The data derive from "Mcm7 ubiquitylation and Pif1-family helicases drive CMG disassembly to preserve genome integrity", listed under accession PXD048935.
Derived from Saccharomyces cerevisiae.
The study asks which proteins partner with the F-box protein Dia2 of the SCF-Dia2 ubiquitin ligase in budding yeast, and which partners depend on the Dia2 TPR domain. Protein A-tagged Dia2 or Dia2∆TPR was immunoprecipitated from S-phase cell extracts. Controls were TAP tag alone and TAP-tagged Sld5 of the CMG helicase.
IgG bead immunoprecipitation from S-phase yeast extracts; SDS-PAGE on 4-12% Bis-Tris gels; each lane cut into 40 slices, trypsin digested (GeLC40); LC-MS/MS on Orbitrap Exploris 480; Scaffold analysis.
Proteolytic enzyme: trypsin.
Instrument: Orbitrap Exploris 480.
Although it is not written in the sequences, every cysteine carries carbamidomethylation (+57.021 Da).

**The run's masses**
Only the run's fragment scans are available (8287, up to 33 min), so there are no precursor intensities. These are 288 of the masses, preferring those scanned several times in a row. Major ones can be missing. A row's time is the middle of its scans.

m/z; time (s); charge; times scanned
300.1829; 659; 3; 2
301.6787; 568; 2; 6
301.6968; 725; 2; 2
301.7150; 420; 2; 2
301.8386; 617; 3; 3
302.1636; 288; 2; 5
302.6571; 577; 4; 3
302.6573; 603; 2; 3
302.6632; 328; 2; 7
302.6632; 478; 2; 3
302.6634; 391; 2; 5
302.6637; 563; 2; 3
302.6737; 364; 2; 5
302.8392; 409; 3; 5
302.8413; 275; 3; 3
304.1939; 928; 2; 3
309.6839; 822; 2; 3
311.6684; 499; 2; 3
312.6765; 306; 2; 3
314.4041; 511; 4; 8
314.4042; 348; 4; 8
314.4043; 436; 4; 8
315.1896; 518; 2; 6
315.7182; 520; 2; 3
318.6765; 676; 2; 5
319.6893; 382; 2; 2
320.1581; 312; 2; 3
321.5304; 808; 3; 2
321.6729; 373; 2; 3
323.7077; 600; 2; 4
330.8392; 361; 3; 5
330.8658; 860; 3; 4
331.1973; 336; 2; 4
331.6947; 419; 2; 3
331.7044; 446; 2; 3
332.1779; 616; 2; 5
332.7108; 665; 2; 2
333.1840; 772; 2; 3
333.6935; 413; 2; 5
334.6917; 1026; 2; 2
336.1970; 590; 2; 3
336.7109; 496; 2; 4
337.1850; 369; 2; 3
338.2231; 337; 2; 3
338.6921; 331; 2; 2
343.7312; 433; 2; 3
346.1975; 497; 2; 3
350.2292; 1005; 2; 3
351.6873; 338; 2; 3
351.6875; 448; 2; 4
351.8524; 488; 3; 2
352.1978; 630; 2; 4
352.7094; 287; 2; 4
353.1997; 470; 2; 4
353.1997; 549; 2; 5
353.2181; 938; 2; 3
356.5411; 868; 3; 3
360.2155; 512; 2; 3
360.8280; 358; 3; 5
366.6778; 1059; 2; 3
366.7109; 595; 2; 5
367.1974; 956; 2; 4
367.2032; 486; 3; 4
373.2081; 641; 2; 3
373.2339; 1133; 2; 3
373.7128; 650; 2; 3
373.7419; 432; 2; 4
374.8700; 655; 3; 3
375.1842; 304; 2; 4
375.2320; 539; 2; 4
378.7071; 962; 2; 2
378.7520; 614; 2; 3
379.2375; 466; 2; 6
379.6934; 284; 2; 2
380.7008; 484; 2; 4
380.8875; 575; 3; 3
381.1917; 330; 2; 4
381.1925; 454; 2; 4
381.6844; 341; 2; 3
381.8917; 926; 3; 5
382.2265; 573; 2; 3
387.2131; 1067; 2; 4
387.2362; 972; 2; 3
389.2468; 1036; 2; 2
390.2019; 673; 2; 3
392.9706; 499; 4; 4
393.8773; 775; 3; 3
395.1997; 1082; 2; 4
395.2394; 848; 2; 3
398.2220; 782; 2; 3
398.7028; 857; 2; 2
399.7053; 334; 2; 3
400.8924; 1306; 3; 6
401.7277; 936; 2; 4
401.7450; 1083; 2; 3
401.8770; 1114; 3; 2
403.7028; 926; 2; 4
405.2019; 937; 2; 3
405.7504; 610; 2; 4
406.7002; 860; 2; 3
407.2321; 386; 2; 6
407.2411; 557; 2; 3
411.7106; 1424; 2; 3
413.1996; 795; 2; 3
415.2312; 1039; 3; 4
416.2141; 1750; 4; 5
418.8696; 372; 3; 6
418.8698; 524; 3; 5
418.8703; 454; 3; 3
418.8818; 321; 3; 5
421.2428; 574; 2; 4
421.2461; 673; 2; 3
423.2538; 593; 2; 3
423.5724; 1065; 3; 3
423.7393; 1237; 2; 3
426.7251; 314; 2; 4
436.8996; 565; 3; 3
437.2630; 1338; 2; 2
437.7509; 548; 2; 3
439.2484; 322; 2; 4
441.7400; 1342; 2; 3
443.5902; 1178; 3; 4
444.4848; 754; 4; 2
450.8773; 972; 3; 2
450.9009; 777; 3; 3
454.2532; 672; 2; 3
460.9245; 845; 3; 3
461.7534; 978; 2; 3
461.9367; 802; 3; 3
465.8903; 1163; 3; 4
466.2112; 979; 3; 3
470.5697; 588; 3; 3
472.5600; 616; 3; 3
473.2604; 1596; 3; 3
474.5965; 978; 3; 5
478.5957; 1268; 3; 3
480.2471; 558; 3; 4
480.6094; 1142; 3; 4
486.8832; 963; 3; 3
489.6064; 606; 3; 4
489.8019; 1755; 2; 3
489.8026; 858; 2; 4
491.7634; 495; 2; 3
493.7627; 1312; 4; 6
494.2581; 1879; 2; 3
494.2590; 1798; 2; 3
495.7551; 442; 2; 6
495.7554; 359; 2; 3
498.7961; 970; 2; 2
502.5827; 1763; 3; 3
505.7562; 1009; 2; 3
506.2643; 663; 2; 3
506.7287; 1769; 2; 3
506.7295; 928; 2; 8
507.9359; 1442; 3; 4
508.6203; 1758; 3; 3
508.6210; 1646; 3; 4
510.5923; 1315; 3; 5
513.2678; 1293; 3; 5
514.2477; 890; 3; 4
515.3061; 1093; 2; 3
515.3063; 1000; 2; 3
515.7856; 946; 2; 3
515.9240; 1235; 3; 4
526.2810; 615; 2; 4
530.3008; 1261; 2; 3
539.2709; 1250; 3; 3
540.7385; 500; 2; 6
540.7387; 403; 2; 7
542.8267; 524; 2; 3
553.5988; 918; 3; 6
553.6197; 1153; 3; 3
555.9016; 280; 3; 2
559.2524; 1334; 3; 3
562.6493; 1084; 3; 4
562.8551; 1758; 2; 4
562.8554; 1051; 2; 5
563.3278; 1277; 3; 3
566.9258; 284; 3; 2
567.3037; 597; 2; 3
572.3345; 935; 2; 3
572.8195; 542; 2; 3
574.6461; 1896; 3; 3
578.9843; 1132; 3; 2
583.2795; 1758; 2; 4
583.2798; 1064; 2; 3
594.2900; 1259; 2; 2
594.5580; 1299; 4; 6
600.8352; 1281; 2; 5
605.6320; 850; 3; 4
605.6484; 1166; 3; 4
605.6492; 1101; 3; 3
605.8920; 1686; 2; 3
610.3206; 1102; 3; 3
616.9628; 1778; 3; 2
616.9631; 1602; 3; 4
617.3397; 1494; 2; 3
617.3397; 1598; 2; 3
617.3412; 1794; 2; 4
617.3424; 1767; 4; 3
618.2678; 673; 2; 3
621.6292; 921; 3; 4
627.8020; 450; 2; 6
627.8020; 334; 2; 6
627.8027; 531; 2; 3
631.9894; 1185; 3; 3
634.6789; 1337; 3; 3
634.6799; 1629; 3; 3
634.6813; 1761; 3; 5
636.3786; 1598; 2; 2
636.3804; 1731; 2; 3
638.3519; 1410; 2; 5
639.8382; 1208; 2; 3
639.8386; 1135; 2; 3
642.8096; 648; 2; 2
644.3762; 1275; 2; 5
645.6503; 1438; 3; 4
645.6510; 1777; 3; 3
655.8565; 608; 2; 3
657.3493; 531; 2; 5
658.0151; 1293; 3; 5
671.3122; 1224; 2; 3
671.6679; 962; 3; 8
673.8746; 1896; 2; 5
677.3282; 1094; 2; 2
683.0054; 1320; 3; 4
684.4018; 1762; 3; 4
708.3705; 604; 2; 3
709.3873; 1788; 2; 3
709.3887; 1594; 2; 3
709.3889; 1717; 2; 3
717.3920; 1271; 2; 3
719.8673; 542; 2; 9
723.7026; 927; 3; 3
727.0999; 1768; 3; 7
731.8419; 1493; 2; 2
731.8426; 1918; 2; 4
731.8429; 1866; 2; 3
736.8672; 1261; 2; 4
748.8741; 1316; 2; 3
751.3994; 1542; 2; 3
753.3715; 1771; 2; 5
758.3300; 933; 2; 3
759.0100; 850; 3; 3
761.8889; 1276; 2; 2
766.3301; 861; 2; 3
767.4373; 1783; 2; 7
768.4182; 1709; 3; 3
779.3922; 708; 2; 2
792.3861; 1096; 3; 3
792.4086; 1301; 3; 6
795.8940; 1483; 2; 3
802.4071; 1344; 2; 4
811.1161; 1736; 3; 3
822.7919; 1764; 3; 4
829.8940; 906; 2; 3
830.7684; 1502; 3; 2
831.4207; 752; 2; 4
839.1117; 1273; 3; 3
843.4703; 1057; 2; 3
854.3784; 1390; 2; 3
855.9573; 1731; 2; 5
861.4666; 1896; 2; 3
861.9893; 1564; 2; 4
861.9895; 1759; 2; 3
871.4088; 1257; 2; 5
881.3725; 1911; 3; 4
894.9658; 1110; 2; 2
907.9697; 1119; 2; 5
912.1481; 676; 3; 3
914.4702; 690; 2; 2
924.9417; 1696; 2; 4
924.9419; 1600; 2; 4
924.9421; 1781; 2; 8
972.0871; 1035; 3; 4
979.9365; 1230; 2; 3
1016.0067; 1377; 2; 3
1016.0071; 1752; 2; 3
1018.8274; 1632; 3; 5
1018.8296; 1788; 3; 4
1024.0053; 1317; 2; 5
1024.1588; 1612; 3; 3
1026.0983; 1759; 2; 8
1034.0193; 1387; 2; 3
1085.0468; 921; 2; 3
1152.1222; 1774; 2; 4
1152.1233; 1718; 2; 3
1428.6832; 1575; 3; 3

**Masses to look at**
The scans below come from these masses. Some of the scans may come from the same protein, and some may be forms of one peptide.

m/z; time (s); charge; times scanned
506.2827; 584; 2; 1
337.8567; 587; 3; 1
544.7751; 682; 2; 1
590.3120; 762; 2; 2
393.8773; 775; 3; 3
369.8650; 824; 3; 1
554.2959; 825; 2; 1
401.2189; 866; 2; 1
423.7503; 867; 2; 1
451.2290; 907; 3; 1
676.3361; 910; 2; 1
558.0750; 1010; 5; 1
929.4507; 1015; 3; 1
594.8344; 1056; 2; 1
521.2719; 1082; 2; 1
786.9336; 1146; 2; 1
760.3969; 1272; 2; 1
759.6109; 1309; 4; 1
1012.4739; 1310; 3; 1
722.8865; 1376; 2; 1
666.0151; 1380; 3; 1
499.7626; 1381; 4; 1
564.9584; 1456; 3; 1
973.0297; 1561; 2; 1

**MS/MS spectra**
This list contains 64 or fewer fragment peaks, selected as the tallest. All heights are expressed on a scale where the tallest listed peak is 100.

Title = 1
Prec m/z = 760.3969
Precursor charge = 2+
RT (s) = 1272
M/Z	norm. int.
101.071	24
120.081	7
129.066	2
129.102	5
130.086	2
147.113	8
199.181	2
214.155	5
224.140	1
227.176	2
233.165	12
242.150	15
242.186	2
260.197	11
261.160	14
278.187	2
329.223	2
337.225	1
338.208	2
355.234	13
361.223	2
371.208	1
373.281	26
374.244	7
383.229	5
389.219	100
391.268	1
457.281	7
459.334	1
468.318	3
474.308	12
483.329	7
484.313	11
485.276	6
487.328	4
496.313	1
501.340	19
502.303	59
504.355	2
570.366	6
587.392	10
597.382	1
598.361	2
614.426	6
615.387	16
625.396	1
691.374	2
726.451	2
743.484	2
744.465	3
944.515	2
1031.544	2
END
Call: NFNSITGNTVSLPR - weak
Peak assignments: y9 at 944.515 | immonium F at 120.081

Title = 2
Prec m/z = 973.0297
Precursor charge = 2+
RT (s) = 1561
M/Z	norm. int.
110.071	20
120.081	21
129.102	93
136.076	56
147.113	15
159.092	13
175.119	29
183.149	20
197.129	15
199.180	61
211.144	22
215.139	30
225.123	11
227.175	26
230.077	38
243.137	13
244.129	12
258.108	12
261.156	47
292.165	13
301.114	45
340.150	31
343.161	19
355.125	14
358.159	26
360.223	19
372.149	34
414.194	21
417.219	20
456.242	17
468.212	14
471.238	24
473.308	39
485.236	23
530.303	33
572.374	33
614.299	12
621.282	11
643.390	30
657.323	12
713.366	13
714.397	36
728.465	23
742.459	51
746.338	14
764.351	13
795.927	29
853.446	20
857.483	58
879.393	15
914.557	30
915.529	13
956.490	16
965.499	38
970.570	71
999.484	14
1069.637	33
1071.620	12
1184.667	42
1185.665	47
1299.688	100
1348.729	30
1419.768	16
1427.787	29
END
Call: LINDAAYNGVWGVVLVNK - very strong
Peak assignments: y1 at 147.113 | y2 at 261.156 | y3 at 360.223 | y4 at 473.308 | y5 at 572.374 | y7 at 728.465 | y8 at 914.557 | y11 at 1184.667 | b2 at 227.175 | b4 at 456.242 | y1-H2O at 129.102 | y2-NH3 at 244.129 | a2 at 199.180 | internal DAA at 258.108 | internal NDA at 301.114 | internal IND at 343.161 | internal NDAA at 372.149 | internal INDA at 414.194 | immonium Y at 136.076 | immonium W at 159.092 | y11+i at 1185.665

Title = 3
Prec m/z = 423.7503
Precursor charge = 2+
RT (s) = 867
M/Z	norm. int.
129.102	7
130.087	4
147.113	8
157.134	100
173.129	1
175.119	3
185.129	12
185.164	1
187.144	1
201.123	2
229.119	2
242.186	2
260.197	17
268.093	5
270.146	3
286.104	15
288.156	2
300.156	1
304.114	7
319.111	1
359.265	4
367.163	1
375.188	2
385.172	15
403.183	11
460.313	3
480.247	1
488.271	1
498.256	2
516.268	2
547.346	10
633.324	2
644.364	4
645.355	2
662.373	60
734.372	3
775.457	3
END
Call: not identified

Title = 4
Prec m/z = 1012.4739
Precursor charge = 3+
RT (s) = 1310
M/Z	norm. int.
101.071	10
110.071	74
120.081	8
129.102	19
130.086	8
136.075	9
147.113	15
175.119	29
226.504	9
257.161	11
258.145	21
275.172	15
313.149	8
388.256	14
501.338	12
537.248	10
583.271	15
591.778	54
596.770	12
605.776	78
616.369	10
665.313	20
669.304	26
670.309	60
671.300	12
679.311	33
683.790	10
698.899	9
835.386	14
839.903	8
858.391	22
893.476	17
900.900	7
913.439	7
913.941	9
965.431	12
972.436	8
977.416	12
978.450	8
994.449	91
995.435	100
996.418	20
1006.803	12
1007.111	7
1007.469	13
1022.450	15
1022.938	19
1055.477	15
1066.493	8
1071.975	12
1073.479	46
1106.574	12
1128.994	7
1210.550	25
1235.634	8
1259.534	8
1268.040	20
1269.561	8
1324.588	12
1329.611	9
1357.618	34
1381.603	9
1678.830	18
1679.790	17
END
Call: ITREENDNTHFPTNMENVNYDLLQK - very strong
Peak assignments: y1 at 147.113 | y2 at 275.172 | y3 at 388.256 | y4 at 501.338 | y5 at 616.369 | y7 at 893.476 | y9 at 1106.574 | y10 at 1235.634 | y14 at 1678.830 | y14^2 at 839.903 | y15^2 at 913.439 | b7 at 858.391 | b8 at 972.436 | b9 at 1073.479 | b9^2 at 537.248 | b10 at 1210.550 | b10^2 at 605.776 | b11 at 1357.618 | b11^2 at 679.311 | b14^2 at 835.386 | b15^2 at 900.900 | b16^2 at 965.431 | b17^2 at 1022.450 | b18^2 at 1071.975 | b19^2 at 1128.994 | b21^2 at 1268.040 | b22^2 at 1324.588 | y1-H2O at 129.102 | y1-NH3 at 130.086 | y2-H2O at 257.161 | y2-NH3 at 258.145 | b9-H2O at 1055.477 | b10-H2O^2 at 596.770 | b11-H2O^2 at 670.309 | b21-NH3^2 at 1259.534 | a11 at 1329.611 | precursor-NH3^3 at 1006.803 | internal PTN at 313.149 | immonium Q at 101.071 | immonium H at 110.071 | immonium F at 120.081 | immonium Y at 136.075 | y15^2+i at 913.941

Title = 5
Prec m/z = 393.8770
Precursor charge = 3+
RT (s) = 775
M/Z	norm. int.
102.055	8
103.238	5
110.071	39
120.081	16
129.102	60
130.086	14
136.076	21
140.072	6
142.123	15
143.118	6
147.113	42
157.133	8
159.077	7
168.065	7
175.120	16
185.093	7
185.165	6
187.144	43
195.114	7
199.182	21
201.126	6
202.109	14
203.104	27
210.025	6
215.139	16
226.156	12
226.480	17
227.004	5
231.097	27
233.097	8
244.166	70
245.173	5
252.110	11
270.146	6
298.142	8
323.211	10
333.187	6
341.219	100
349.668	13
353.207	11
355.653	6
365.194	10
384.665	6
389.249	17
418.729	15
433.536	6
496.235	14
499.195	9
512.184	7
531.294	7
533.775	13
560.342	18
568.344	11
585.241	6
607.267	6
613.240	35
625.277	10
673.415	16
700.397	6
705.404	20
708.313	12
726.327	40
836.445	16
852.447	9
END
Call: ITEMHNIPPK - very strong
Peak assignments: y1 at 147.113 | y2 at 244.166 | y3 at 341.219 | y5 at 568.344 | y6 at 705.404 | y6^2 at 353.207 | y7 at 836.445 | y7^2 at 418.729 | y9^2 at 533.775 | b2 at 215.139 | b6 at 726.327 | y1-H2O at 129.102 | y1-NH3 at 130.086 | y2-H2O at 226.156 | y3-H2O at 323.211 | b6-H2O at 708.313 | a2 at 187.144 | internal PP at 195.114 | internal TE-CO at 203.104 | internal TE at 231.097 | internal HN at 252.110 | internal HNI at 365.194 | internal MHNI at 496.235 | internal TEMH at 499.195 | immonium E at 102.055 | immonium H at 110.071

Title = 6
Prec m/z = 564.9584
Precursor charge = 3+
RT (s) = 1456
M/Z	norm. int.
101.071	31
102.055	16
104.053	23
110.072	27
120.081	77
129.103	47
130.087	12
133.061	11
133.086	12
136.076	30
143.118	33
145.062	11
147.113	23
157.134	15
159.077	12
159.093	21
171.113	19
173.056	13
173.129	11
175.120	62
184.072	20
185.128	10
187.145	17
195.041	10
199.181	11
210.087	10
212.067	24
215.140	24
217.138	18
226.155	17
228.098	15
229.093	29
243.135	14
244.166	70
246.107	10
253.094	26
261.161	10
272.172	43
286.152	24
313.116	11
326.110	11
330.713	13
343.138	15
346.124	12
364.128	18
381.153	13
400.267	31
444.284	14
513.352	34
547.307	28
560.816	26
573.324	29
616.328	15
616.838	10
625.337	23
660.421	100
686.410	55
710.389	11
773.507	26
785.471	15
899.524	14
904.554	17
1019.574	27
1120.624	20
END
Call: DGTGLETDMIFLKPR - very strong
Peak assignments: y1 at 175.120 | y2 at 272.172 | y3 at 400.267 | y4 at 513.352 | y5 at 660.421 | y5^2 at 330.713 | y6 at 773.507 | y7 at 904.554 | y8 at 1019.574 | y9 at 1120.624 | y9^2 at 560.816 | y10^2 at 625.337 | y12^2 at 710.389 | b2 at 173.056 | y10-H2O^2 at 616.328 | b4-H2O at 313.116 | a2 at 145.062 | a3 at 246.107 | internal ETD at 346.124 | immonium E at 102.055 | immonium M at 104.053 | immonium F at 120.081

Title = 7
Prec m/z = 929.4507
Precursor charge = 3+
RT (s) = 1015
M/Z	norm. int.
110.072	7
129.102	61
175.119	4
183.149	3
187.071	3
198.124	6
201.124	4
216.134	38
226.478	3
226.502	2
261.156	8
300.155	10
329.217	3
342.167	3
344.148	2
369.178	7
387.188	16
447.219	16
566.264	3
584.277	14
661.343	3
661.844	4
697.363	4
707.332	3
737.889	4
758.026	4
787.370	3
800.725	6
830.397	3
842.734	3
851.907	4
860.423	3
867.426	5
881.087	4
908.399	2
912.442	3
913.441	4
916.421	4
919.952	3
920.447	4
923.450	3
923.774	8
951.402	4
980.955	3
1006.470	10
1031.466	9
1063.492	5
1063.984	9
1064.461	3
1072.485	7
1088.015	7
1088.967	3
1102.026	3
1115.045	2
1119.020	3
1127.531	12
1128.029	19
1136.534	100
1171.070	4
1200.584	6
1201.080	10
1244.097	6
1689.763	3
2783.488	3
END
Call: ADLSKPITEEEHDRYAAYLHGENK - very strong
Peak assignments: y2 at 261.156 | y4 at 447.219 | y5 at 584.277 | y6 at 697.363 | y7 at 860.423 | y11^2 at 661.343 | y13^2 at 787.370 | y14^2 at 851.907 | y15^2 at 916.421 | y17^2 at 1031.466 | y18^2 at 1088.015 | y19^2 at 1136.534 | y20^2 at 1200.584 | y21^2 at 1244.097 | y22^3 at 867.426 | b2 at 187.071 | b3 at 300.155 | b4 at 387.188 | b19^2 at 1102.026 | y1-H2O at 129.102 | y5-H2O at 566.264 | y19-H2O^2 at 1127.531 | y19-NH3^2 at 1128.029 | b4-H2O at 369.178 | precursor-H2O^3 at 923.450 | precursor-NH3^3 at 923.774 | internal SK-H2O at 198.124 | internal LS at 201.124 | internal SK at 216.134 | internal LSK at 329.217 | immonium H at 110.072 | y11^2+i at 661.844 | y20^2+i at 1201.080

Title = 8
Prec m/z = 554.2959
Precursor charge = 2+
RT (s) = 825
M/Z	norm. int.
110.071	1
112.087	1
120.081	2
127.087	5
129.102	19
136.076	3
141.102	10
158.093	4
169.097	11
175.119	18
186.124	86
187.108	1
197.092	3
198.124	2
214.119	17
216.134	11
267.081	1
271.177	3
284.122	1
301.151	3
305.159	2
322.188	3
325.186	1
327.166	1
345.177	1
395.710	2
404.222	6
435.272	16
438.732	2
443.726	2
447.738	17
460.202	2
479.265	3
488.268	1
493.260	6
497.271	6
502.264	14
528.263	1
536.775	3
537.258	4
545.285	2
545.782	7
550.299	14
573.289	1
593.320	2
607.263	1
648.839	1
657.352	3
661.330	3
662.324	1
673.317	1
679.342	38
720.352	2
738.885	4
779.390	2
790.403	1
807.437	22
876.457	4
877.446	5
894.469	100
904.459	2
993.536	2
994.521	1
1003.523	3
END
Call: NVSKEDLFR - very strong
Peak assignments: y1 at 175.119 | y2 at 322.188 | y3 at 435.272 | y4 at 550.299 | y5 at 679.342 | y6 at 807.437 | y6^2 at 404.222 | y7 at 894.469 | y7^2 at 447.738 | y8 at 993.536 | y8^2 at 497.271 | b2 at 214.119 | b3 at 301.151 | b6 at 673.317 | y1-NH3 at 158.093 | y2-NH3 at 305.159 | y5-H2O at 661.330 | y6-NH3 at 790.403 | y6-NH3^2 at 395.710 | y7-H2O at 876.457 | y7-NH3 at 877.446 | y7-H2O^2 at 438.732 | y8-H2O^2 at 488.268 | b2-NH3 at 197.092 | b3-NH3 at 284.122 | a2 at 186.124 | precursor-H2O^2 at 545.285 | precursor-NH3^2 at 545.782 | internal VS-H2O at 169.097 | internal VS at 187.108 | internal SK-H2O at 198.124 | internal SK at 216.134 | internal SKE-H2O at 327.166 | internal SKE at 345.177 | internal SKED at 460.202 | immonium R-NH3 at 112.087 | immonium F at 120.081

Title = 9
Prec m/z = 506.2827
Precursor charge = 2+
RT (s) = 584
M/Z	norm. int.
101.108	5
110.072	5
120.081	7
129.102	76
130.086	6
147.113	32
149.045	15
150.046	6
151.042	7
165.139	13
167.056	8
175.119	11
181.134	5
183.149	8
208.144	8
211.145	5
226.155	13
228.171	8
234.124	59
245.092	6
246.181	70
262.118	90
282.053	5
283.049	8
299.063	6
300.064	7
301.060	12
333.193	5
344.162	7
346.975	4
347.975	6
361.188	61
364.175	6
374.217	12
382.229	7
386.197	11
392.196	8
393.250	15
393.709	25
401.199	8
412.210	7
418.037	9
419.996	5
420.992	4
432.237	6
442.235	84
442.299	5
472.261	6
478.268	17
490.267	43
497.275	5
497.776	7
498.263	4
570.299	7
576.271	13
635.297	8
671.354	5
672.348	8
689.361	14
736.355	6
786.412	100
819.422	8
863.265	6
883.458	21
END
Call: KPPLSDAQR - very strong
Peak assignments: y1 at 175.119 | y3 at 374.217 | y5 at 576.271 | y6 at 689.361 | y7 at 786.412 | y7^2 at 393.709 | y8 at 883.458 | y8^2 at 442.235 | b2 at 226.155 | y6-H2O at 671.354 | b2-H2O at 208.144 | a1 at 101.108 | precursor-H2O^2 at 497.275 | precursor-NH3^2 at 497.776

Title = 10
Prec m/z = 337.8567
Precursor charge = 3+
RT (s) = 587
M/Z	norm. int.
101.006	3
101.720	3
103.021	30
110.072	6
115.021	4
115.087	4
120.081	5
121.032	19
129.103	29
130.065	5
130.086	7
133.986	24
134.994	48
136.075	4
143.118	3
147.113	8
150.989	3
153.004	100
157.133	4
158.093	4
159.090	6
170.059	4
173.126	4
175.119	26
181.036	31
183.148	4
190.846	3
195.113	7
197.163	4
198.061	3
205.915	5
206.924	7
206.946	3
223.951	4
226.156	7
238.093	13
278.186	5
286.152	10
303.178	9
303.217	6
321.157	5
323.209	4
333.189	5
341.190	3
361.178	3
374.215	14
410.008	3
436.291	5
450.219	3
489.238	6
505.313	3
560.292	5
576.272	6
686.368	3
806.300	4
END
Same neutral mass as scan 9, at another charge and at about the same time. Recurring here: scan 9's b2, y1, y3 and y5.
Call: KPPLSDAQR - very strong
Peak assignments: y1 at 175.119 | y2 at 303.178 | y3 at 374.215 | y4 at 489.238 | y5 at 576.272 | b2 at 226.156 | b3 at 323.209 | b4 at 436.291 | y1-NH3 at 158.093 | y2-NH3 at 286.152 | b5-H2O at 505.313

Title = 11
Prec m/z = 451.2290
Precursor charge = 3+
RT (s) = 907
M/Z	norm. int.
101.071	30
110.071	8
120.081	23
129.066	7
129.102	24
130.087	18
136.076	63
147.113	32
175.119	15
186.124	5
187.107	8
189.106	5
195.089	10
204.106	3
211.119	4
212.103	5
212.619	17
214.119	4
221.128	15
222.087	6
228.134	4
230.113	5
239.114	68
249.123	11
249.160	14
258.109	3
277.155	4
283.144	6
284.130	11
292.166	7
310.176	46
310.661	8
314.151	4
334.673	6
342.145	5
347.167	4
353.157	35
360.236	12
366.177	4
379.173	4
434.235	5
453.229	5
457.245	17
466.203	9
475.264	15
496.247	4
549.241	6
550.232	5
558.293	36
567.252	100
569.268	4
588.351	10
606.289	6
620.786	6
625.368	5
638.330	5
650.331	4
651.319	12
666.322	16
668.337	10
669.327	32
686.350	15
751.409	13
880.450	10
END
Call: THNVDVQTFYK - strong
Peak assignments: y1 at 147.113 | y2 at 310.176 | y3 at 457.245 | y4 at 558.293 | y5 at 686.350 | b2 at 239.114 | b3 at 353.157 | b5 at 567.252 | b5^2 at 284.130 | b6 at 666.322 | y1-H2O at 129.102 | y1-NH3 at 130.087 | y2-H2O at 292.166 | y5-H2O at 668.337 | y5-NH3 at 669.327 | y5-H2O^2 at 334.673 | b5-H2O at 549.241 | a2 at 211.119 | a6 at 638.330 | internal NV-CO at 186.124 | internal QT-H2O at 212.103 | internal NV at 214.119 | internal TF-CO at 221.128 | internal VQ at 228.134 | internal QT at 230.113 | internal TF at 249.123 | internal HNVD at 466.203 | immonium Q at 101.071 | immonium H at 110.071 | immonium F at 120.081 | immonium Y at 136.076

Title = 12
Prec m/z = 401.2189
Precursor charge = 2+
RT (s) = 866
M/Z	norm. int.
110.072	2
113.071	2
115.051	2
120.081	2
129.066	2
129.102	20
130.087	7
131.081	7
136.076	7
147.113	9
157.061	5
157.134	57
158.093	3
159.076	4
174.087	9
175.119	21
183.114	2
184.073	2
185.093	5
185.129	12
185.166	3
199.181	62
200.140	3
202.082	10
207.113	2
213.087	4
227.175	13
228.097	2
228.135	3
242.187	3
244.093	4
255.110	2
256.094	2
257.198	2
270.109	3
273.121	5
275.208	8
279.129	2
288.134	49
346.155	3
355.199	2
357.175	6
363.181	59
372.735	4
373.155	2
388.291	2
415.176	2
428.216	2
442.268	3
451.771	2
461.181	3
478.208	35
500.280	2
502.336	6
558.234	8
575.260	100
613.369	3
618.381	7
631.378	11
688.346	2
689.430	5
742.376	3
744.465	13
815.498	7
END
Call: ILPDGMR - very strong
Peak assignments: y1 at 175.119 | y3 at 363.181 | y4 at 478.208 | y5 at 575.260 | y5^2 at 288.134 | y6 at 688.346 | b2 at 227.175 | y1-NH3 at 158.093 | y3-NH3 at 346.155 | y4-NH3 at 461.181 | y5-NH3 at 558.234 | y5-H2O^2 at 279.129 | a2 at 199.181 | internal PD-CO at 185.093 | internal PD at 213.087 | internal PDG at 270.109

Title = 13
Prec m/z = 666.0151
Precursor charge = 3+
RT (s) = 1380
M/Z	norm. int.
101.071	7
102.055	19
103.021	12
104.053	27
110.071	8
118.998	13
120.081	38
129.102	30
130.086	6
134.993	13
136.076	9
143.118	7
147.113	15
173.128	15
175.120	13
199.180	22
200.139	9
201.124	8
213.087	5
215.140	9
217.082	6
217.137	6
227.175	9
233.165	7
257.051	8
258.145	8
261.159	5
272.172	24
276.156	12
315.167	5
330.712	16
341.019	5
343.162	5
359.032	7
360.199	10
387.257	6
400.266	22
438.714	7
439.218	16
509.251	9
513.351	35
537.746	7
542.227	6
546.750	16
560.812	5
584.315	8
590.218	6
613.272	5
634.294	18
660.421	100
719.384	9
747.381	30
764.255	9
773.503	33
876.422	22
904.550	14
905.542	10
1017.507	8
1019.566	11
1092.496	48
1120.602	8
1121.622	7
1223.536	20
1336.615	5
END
Against scan 6, this peptide measures about 303.17 Da heavier. Shared peaks include scan 6's y3, y4, y5, y5^2, y6, y7, y8 and y9^2.
Call: FRDGTGLETDMIFLKPR - very strong
Peak assignments: y1 at 175.120 | y2 at 272.172 | y3 at 400.266 | y4 at 513.351 | y5 at 660.421 | y5^2 at 330.712 | y6 at 773.503 | y6^2 at 387.257 | y7 at 904.550 | y8 at 1019.566 | y9^2 at 560.812 | b6 at 634.294 | b7 at 747.381 | b8 at 876.422 | b8^2 at 438.714 | b10 at 1092.496 | b10^2 at 546.750 | b11 at 1223.536 | b12 at 1336.615 | b10-H2O^2 at 537.746 | a7 at 719.384 | internal TD at 217.082 | internal IF-CO at 233.165 | internal IF at 261.159 | immonium E at 102.055 | immonium M at 104.053 | immonium F at 120.081

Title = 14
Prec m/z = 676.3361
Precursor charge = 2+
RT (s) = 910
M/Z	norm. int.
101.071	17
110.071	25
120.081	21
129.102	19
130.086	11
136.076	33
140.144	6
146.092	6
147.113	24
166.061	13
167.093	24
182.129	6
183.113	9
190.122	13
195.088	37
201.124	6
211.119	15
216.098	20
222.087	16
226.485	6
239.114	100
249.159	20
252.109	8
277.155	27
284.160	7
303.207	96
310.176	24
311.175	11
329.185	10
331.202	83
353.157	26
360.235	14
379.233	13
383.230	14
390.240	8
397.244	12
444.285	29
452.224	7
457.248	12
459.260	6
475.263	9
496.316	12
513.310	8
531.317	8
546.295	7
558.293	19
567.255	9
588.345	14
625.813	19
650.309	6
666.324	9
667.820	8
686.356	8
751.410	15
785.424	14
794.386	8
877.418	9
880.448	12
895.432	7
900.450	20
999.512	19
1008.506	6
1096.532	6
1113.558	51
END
The same neutral mass as scan 11, at another charge and at about the same time. Shared peaks include scan 11's b3, b5, b6, y1, y2, y3, y4 and y5.
Call: THNVDVQTFYK - very strong
Peak assignments: y1 at 147.113 | y2 at 310.176 | y3 at 457.248 | y4 at 558.293 | y5 at 686.356 | y6 at 785.424 | y7 at 900.450 | y8 at 999.512 | y9 at 1113.558 | y10^2 at 625.813 | b2 at 239.114 | b3 at 353.157 | b4 at 452.224 | b5 at 567.255 | b6 at 666.324 | b7 at 794.386 | b8 at 895.432 | y1-H2O at 129.102 | y1-NH3 at 130.086 | y9-NH3 at 1096.532 | b8-H2O at 877.418 | a2 at 211.119 | precursor-NH3^2 at 667.820 | internal HN at 252.109 | internal VQT at 329.185 | immonium Q at 101.071 | immonium H at 110.071 | immonium F at 120.081 | immonium Y at 136.076

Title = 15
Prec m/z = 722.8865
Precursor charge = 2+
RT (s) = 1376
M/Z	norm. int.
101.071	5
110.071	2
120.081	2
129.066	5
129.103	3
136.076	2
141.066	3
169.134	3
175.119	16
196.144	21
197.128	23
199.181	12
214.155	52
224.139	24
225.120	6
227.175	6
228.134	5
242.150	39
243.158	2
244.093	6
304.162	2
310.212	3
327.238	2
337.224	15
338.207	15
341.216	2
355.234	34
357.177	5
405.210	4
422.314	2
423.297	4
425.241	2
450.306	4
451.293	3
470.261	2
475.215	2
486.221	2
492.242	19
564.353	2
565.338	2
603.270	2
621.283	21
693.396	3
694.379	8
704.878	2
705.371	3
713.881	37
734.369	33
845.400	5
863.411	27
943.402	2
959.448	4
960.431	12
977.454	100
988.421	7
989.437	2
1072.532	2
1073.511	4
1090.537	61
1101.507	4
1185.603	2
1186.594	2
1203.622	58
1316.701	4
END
Call: QLLINELESTER - very strong
Peak assignments: y1 at 175.119 | y2 at 304.162 | y3 at 405.210 | y4 at 492.242 | y5 at 621.283 | y6 at 734.369 | y7 at 863.411 | y8 at 977.454 | y9 at 1090.537 | y10 at 1203.622 | y11 at 1316.701 | b2 at 242.150 | b3 at 355.234 | y4-NH3 at 475.215 | y5-H2O at 603.270 | y7-H2O at 845.400 | y8-H2O at 959.448 | y8-NH3 at 960.431 | y9-H2O at 1072.532 | y9-NH3 at 1073.511 | y10-H2O at 1185.603 | y10-NH3 at 1186.594 | b2-H2O at 224.139 | b2-NH3 at 225.120 | b3-H2O at 337.224 | b3-NH3 at 338.207 | b4-H2O at 450.306 | b4-NH3 at 451.293 | b5-H2O at 564.353 | b5-NH3 at 565.338 | b6-H2O at 693.396 | b6-NH3 at 694.379 | a1 at 101.071 | a2 at 214.155 | a3 at 327.238 | precursor-H2O^2 at 713.881 | internal LL-CO at 199.181 | internal LL at 227.175 | internal IN at 228.134 | internal NE at 244.093 | internal LIN at 341.216 | internal INE at 357.177 | internal LINE at 470.261 | internal NELE at 486.221

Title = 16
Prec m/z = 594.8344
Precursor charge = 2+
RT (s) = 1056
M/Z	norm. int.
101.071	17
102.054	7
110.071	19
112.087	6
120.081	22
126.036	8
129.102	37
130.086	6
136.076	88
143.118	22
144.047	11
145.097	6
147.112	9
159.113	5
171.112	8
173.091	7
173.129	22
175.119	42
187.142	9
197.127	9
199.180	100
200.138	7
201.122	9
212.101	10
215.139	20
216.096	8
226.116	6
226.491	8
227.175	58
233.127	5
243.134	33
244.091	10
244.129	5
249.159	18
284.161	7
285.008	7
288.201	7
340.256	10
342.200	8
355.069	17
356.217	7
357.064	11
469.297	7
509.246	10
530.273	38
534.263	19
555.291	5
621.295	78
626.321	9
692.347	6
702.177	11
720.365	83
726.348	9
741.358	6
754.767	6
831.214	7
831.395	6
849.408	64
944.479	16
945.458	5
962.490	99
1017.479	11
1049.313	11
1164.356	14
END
Call: LILEVSSSNAR - very strong
Peak assignments: y1 at 175.119 | y5 at 534.263 | y6 at 621.295 | y7 at 720.365 | y8 at 849.408 | y9 at 962.490 | b2 at 227.175 | b3 at 340.256 | y8-H2O at 831.395 | y9-H2O at 944.479 | y9-NH3 at 945.458 | a2 at 199.180 | internal LE-CO at 215.139 | internal LE at 243.134 | internal LEV at 342.200 | internal ILE at 356.217 | immonium E at 102.054 | immonium R-NH3 at 112.087

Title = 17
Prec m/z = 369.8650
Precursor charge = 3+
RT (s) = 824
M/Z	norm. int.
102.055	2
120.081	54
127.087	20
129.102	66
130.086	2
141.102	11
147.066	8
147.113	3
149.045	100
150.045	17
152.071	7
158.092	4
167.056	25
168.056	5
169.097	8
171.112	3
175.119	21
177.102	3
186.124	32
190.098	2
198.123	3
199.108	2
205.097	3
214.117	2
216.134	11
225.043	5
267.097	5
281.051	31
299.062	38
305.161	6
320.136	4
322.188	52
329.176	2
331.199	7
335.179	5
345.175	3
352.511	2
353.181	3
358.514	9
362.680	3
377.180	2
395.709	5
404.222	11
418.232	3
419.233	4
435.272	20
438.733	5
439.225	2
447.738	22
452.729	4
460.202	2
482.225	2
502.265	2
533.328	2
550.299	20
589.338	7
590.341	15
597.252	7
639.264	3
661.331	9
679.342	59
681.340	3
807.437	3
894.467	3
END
The same neutral mass as scan 8, in a different charge state and at about the same time. Shared peaks include that scan's y2, y3, y4, y5, y6, y6^2, y7 and y7^2.
Call: NVSKEDLFR - very strong
Peak assignments: y1 at 175.119 | y2 at 322.188 | y3 at 435.272 | y4 at 550.299 | y5 at 679.342 | y6 at 807.437 | y6^2 at 404.222 | y7 at 894.467 | y7^2 at 447.738 | b2 at 214.117 | y1-NH3 at 158.092 | y2-NH3 at 305.161 | y5-H2O at 661.331 | y6-NH3^2 at 395.709 | y7-H2O^2 at 438.733 | y7-NH3^2 at 439.225 | a2 at 186.124 | internal SK-H2O at 198.123 | internal SK at 216.134 | internal SKE at 345.175 | internal SKED at 460.202 | immonium E at 102.055 | immonium F at 120.081

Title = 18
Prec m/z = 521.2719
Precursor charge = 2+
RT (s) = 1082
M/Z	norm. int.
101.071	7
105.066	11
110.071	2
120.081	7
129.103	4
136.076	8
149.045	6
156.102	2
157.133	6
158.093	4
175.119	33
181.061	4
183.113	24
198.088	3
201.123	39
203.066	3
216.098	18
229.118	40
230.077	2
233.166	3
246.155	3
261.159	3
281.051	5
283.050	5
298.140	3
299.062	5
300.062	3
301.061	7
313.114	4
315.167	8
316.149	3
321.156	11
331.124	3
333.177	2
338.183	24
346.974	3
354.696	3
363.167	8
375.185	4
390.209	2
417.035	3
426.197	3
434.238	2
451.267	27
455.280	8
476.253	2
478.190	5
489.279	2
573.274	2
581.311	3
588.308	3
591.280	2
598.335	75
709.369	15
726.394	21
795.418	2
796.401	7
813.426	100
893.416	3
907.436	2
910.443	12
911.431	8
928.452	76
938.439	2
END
Call: LDSQFIYR - very strong
Peak assignments: y1 at 175.119 | y2 at 338.183 | y3 at 451.267 | y4 at 598.335 | y5 at 726.394 | y6 at 813.426 | y7 at 928.452 | b2 at 229.118 | b3 at 316.149 | b5 at 591.280 | y1-NH3 at 158.093 | y2-NH3 at 321.156 | y3-NH3 at 434.238 | y4-NH3 at 581.311 | y5-NH3 at 709.369 | y6-H2O at 795.418 | y6-NH3 at 796.401 | y7-H2O at 910.443 | y7-NH3 at 911.431 | b3-H2O at 298.140 | b4-H2O at 426.197 | a2 at 201.123 | internal SQ-H2O at 198.088 | internal DS at 203.066 | internal SQ at 216.098 | internal FI-CO at 233.166 | internal FI at 261.159 | internal DSQ-H2O at 313.114 | internal DSQ at 331.124 | internal SQF at 363.167 | internal SQFI at 476.253 | internal DSQF at 478.190 | immonium Q at 101.071 | immonium F at 120.081 | immonium Y at 136.076

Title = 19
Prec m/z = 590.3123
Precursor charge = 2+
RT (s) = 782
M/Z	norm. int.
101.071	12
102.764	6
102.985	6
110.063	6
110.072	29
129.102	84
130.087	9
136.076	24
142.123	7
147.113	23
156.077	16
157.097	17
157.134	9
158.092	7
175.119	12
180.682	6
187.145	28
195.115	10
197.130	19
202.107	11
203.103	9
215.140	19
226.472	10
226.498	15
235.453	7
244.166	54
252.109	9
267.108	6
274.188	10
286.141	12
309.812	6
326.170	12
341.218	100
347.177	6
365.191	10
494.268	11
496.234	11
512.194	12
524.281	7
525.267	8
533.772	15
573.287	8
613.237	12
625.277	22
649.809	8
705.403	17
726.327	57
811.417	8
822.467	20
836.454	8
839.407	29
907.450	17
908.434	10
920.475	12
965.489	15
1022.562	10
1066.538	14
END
Same neutral mass as scan 5, at another charge and at about the same time. Recurring here: scan 5's b2, b6, y1, y2, y3, y6, y7 and y9^2.
Call: ITEMHNIPPK - very strong
Peak assignments: y1 at 147.113 | y2 at 244.166 | y3 at 341.218 | y6 at 705.403 | y7 at 836.454 | y8 at 965.489 | y9 at 1066.538 | y9^2 at 533.772 | b2 at 215.140 | b6 at 726.327 | b7 at 839.407 | y1-H2O at 129.102 | y1-NH3 at 130.087 | b2-H2O at 197.130 | b3-H2O at 326.170 | a2 at 187.145 | a7 at 811.417 | internal PP at 195.115 | internal HN at 252.109 | internal HNI at 365.191 | internal MHNI at 496.234 | internal EMHN at 512.194 | immonium H at 110.072

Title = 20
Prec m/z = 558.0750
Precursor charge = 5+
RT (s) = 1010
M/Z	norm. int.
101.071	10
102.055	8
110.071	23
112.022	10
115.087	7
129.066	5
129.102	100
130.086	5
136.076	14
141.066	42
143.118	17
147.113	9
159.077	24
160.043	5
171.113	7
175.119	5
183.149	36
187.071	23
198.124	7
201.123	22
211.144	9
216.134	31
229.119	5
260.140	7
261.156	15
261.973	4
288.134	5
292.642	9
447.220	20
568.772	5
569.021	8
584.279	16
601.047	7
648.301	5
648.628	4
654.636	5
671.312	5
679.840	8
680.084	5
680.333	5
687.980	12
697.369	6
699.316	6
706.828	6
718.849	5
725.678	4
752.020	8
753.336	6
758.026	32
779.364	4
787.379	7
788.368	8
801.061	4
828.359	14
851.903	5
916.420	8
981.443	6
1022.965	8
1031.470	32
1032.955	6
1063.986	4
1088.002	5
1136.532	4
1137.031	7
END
Same neutral mass as scan 7, in a different charge state and at about the same time. The peaks in common include scan 7's y5, y6, y13^2, y14^2, y15^2, y17^2, y18^2 and y19^2.
Call: ADLSKPITEEEHDRYAAYLHGENK - very strong
Peak assignments: y1 at 147.113 | y2 at 261.156 | y4 at 447.220 | y5 at 584.279 | y5^2 at 292.642 | y6 at 697.369 | y12^2 at 718.849 | y13^2 at 787.379 | y14^2 at 851.903 | y15^2 at 916.420 | y17^2 at 1031.470 | y17^3 at 687.980 | y18^2 at 1088.002 | y18^3 at 725.678 | y19^2 at 1136.532 | y19^3 at 758.026 | b2 at 187.071 | y1-H2O at 129.102 | y1-NH3 at 130.086 | y6-NH3 at 680.333 | a2 at 159.077 | internal PITEEE at 699.316 | immonium E at 102.055 | immonium H at 110.071 | immonium Y at 136.076 | y19^2+i at 1137.031

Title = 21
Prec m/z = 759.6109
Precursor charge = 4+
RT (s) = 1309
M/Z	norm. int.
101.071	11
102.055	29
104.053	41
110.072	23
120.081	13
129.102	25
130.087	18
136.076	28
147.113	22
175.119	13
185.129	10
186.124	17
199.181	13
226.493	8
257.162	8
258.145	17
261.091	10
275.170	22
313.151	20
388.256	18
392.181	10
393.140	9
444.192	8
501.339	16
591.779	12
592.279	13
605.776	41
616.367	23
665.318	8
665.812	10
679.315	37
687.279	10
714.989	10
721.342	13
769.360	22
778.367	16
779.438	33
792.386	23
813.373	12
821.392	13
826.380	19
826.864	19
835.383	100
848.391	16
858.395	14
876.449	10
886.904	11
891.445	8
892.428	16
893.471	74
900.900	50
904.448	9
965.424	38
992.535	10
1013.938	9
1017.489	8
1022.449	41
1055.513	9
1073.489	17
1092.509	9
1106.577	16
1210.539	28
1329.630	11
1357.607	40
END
The same neutral mass as scan 4, in a different charge state and at about the same time. The peaks in common include scan 4's b17^2, y1, y2, y3, y4, y5, y7 and y9.
Call: ITREENDNTHFPTNMENVNYDLLQK - very strong
Peak assignments: y1 at 147.113 | y2 at 275.170 | y3 at 388.256 | y4 at 501.339 | y5 at 616.367 | y6 at 779.438 | y7 at 893.471 | y8 at 992.535 | y9 at 1106.577 | b3^2 at 186.124 | b7 at 858.395 | b9 at 1073.489 | b10 at 1210.539 | b10^2 at 605.776 | b11 at 1357.607 | b11^2 at 679.315 | b13^2 at 778.367 | b14^2 at 835.383 | b15^2 at 900.900 | b16^2 at 965.424 | b17^2 at 1022.449 | b18^3 at 714.989 | y1-H2O at 129.102 | y1-NH3 at 130.087 | y2-H2O at 257.162 | y2-NH3 at 258.145 | y7-NH3 at 876.449 | y15-H2O^2 at 904.448 | b13-H2O^2 at 769.360 | b14-H2O^2 at 826.380 | b14-NH3^2 at 826.864 | b17-NH3^2 at 1013.938 | internal ME at 261.091 | internal PTN at 313.151 | internal YDL at 392.181 | internal NYD at 393.140 | internal PTNM at 444.192 | internal PTNMEN at 687.279 | immonium Q at 101.071 | immonium E at 102.055 | immonium M at 104.053 | immonium H at 110.072 | immonium F at 120.081 | immonium Y at 136.076

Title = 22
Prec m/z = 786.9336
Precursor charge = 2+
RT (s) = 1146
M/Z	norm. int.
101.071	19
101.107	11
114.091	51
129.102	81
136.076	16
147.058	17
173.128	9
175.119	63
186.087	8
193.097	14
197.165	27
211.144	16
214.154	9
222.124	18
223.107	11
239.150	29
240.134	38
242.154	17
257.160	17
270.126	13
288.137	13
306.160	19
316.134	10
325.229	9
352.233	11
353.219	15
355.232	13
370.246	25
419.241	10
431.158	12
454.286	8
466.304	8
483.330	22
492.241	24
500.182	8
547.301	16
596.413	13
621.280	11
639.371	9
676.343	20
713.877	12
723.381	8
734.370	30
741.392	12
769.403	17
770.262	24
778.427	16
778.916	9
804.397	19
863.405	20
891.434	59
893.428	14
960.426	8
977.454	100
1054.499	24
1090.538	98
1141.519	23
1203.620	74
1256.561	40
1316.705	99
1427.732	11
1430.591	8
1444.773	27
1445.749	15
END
Against scan 15, the neutral mass is about 128.09 Da heavier. The peaks in common include that scan's y4, y5, y6, y7, y8, y9, y10 and y11. Moved by the same mass: scan 15's b2 to 370.246 (b3 here), b3 to 483.330 (b4 here).
Call: KQLLINELESTER - very strong
Peak assignments: y1 at 175.119 | y4 at 492.241 | y5 at 621.280 | y6 at 734.370 | y7 at 863.405 | y8 at 977.454 | y9 at 1090.538 | y10 at 1203.620 | y11 at 1316.705 | y12 at 1444.773 | b2 at 257.160 | b3 at 370.246 | b4 at 483.330 | b5 at 596.413 | y8-NH3 at 960.426 | y12-NH3 at 1427.732 | y12-H2O^2 at 713.877 | b2-H2O at 239.150 | b2-NH3 at 240.134 | b3-H2O at 352.233 | b3-NH3 at 353.219 | b4-NH3 at 466.304 | a1 at 101.107 | precursor-NH3^2 at 778.427 | internal QLL at 355.232 | immonium Q at 101.071

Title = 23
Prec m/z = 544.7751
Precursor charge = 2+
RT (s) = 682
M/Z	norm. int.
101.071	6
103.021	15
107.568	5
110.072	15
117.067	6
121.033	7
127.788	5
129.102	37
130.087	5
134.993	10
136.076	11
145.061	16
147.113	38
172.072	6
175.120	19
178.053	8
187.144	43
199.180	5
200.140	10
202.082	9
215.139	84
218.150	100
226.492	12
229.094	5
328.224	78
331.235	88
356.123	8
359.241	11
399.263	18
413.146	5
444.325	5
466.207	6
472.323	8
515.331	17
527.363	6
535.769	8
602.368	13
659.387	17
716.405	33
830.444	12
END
Call: SGGGNGGSGVAIR - very strong
Peak assignments: y1 at 175.120 | y3 at 359.241 | y5 at 515.331 | y6 at 602.368 | y7 at 659.387 | y8 at 716.405 | y9 at 830.444 | b2 at 145.061 | b3 at 202.082 | b5-NH3 at 356.123 | b6-NH3 at 413.146 | a2 at 117.067 | precursor-H2O^2 at 535.769 | internal GGG at 172.072 | internal GGN at 229.094

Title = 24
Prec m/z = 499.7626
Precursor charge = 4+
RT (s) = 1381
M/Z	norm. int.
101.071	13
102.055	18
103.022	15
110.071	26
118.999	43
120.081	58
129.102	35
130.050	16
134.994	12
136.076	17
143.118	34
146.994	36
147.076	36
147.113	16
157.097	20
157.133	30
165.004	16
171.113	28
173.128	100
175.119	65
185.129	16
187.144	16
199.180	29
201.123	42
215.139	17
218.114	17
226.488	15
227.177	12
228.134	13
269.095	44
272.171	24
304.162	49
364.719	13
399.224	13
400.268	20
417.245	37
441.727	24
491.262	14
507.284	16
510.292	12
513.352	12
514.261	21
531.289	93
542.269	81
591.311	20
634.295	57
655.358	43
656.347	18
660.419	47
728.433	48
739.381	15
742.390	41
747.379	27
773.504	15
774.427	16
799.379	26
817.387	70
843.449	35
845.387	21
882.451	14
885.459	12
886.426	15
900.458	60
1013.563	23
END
The same neutral mass as scan 13, at another charge and at about the same time. Recurring here: scan 13's b6, b7, y1, y2, y3, y4, y5 and y6.
Call: FRDGTGLETDMIFLKPR - very strong
Peak assignments: y1 at 175.119 | y2 at 272.171 | y3 at 400.268 | y4 at 513.352 | y5 at 660.419 | y6 at 773.504 | y8^2 at 510.292 | b6 at 634.295 | b7 at 747.379 | immonium E at 102.055 | immonium F at 120.081

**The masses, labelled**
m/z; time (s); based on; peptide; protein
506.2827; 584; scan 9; KPPLSDAQR; NAB3
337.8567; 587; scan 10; KPPLSDAQR; NAB3
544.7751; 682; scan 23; SGGGNGGSGVAIR; MCM5
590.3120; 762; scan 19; ITEMHNIPPK; NAB3
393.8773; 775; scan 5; ITEMHNIPPK; NAB3
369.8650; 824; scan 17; NVSKEDLFR; NAB3
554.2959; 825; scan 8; NVSKEDLFR; NAB3
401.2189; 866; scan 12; ILPDGMR; MCM5
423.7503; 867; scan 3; unknown; -
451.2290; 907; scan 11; THNVDVQTFYK; NAB3
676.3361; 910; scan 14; THNVDVQTFYK; NAB3
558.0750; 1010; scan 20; ADLSKPITEEEHDRYAAYLHGENK; NAB3
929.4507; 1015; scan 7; ADLSKPITEEEHDRYAAYLHGENK; NAB3
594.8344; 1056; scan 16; LILEVSSSNAR; NAB3
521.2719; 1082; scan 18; LDSQFIYR; MCM5
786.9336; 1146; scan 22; KQLLINELESTER; MCM5
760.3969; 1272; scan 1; NFNSITGNTVSLPR (uncertain); MCM5, if the peptide is right
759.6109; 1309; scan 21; ITREENDNTHFPTNMENVNYDLLQK; NAB3
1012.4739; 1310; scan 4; ITREENDNTHFPTNMENVNYDLLQK; NAB3
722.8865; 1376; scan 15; QLLINELESTER; MCM5
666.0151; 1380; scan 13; FRDGTGLETDMIFLKPR; NAB3
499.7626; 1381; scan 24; FRDGTGLETDMIFLKPR; NAB3
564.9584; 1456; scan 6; DGTGLETDMIFLKPR; NAB3
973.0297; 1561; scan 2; LINDAAYNGVWGVVLVNK; NAB3

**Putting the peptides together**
- Scans 2, 4, 5, 6, 7, 8, 9, 10, 11, 13, 14, 16, 17, 19, 20, 21 and 24: 10 peptides of Nuclear polyadenylated RNA-binding protein 3 (NAB3, P38996). These scans cover residues 189-213, 281-289, 296-329, 341-349, 394-404, 474-490 and 496-524 of its 802 residues.
- Scans 12, 15, 18, 22 and 23: 5 peptides of Minichromosome maintenance protein 5 (MCM5, P29496). These scans cover residues 40-47, 312-324, 399-405 and 631-643 of its 775 residues. Scan 1 may belong here too.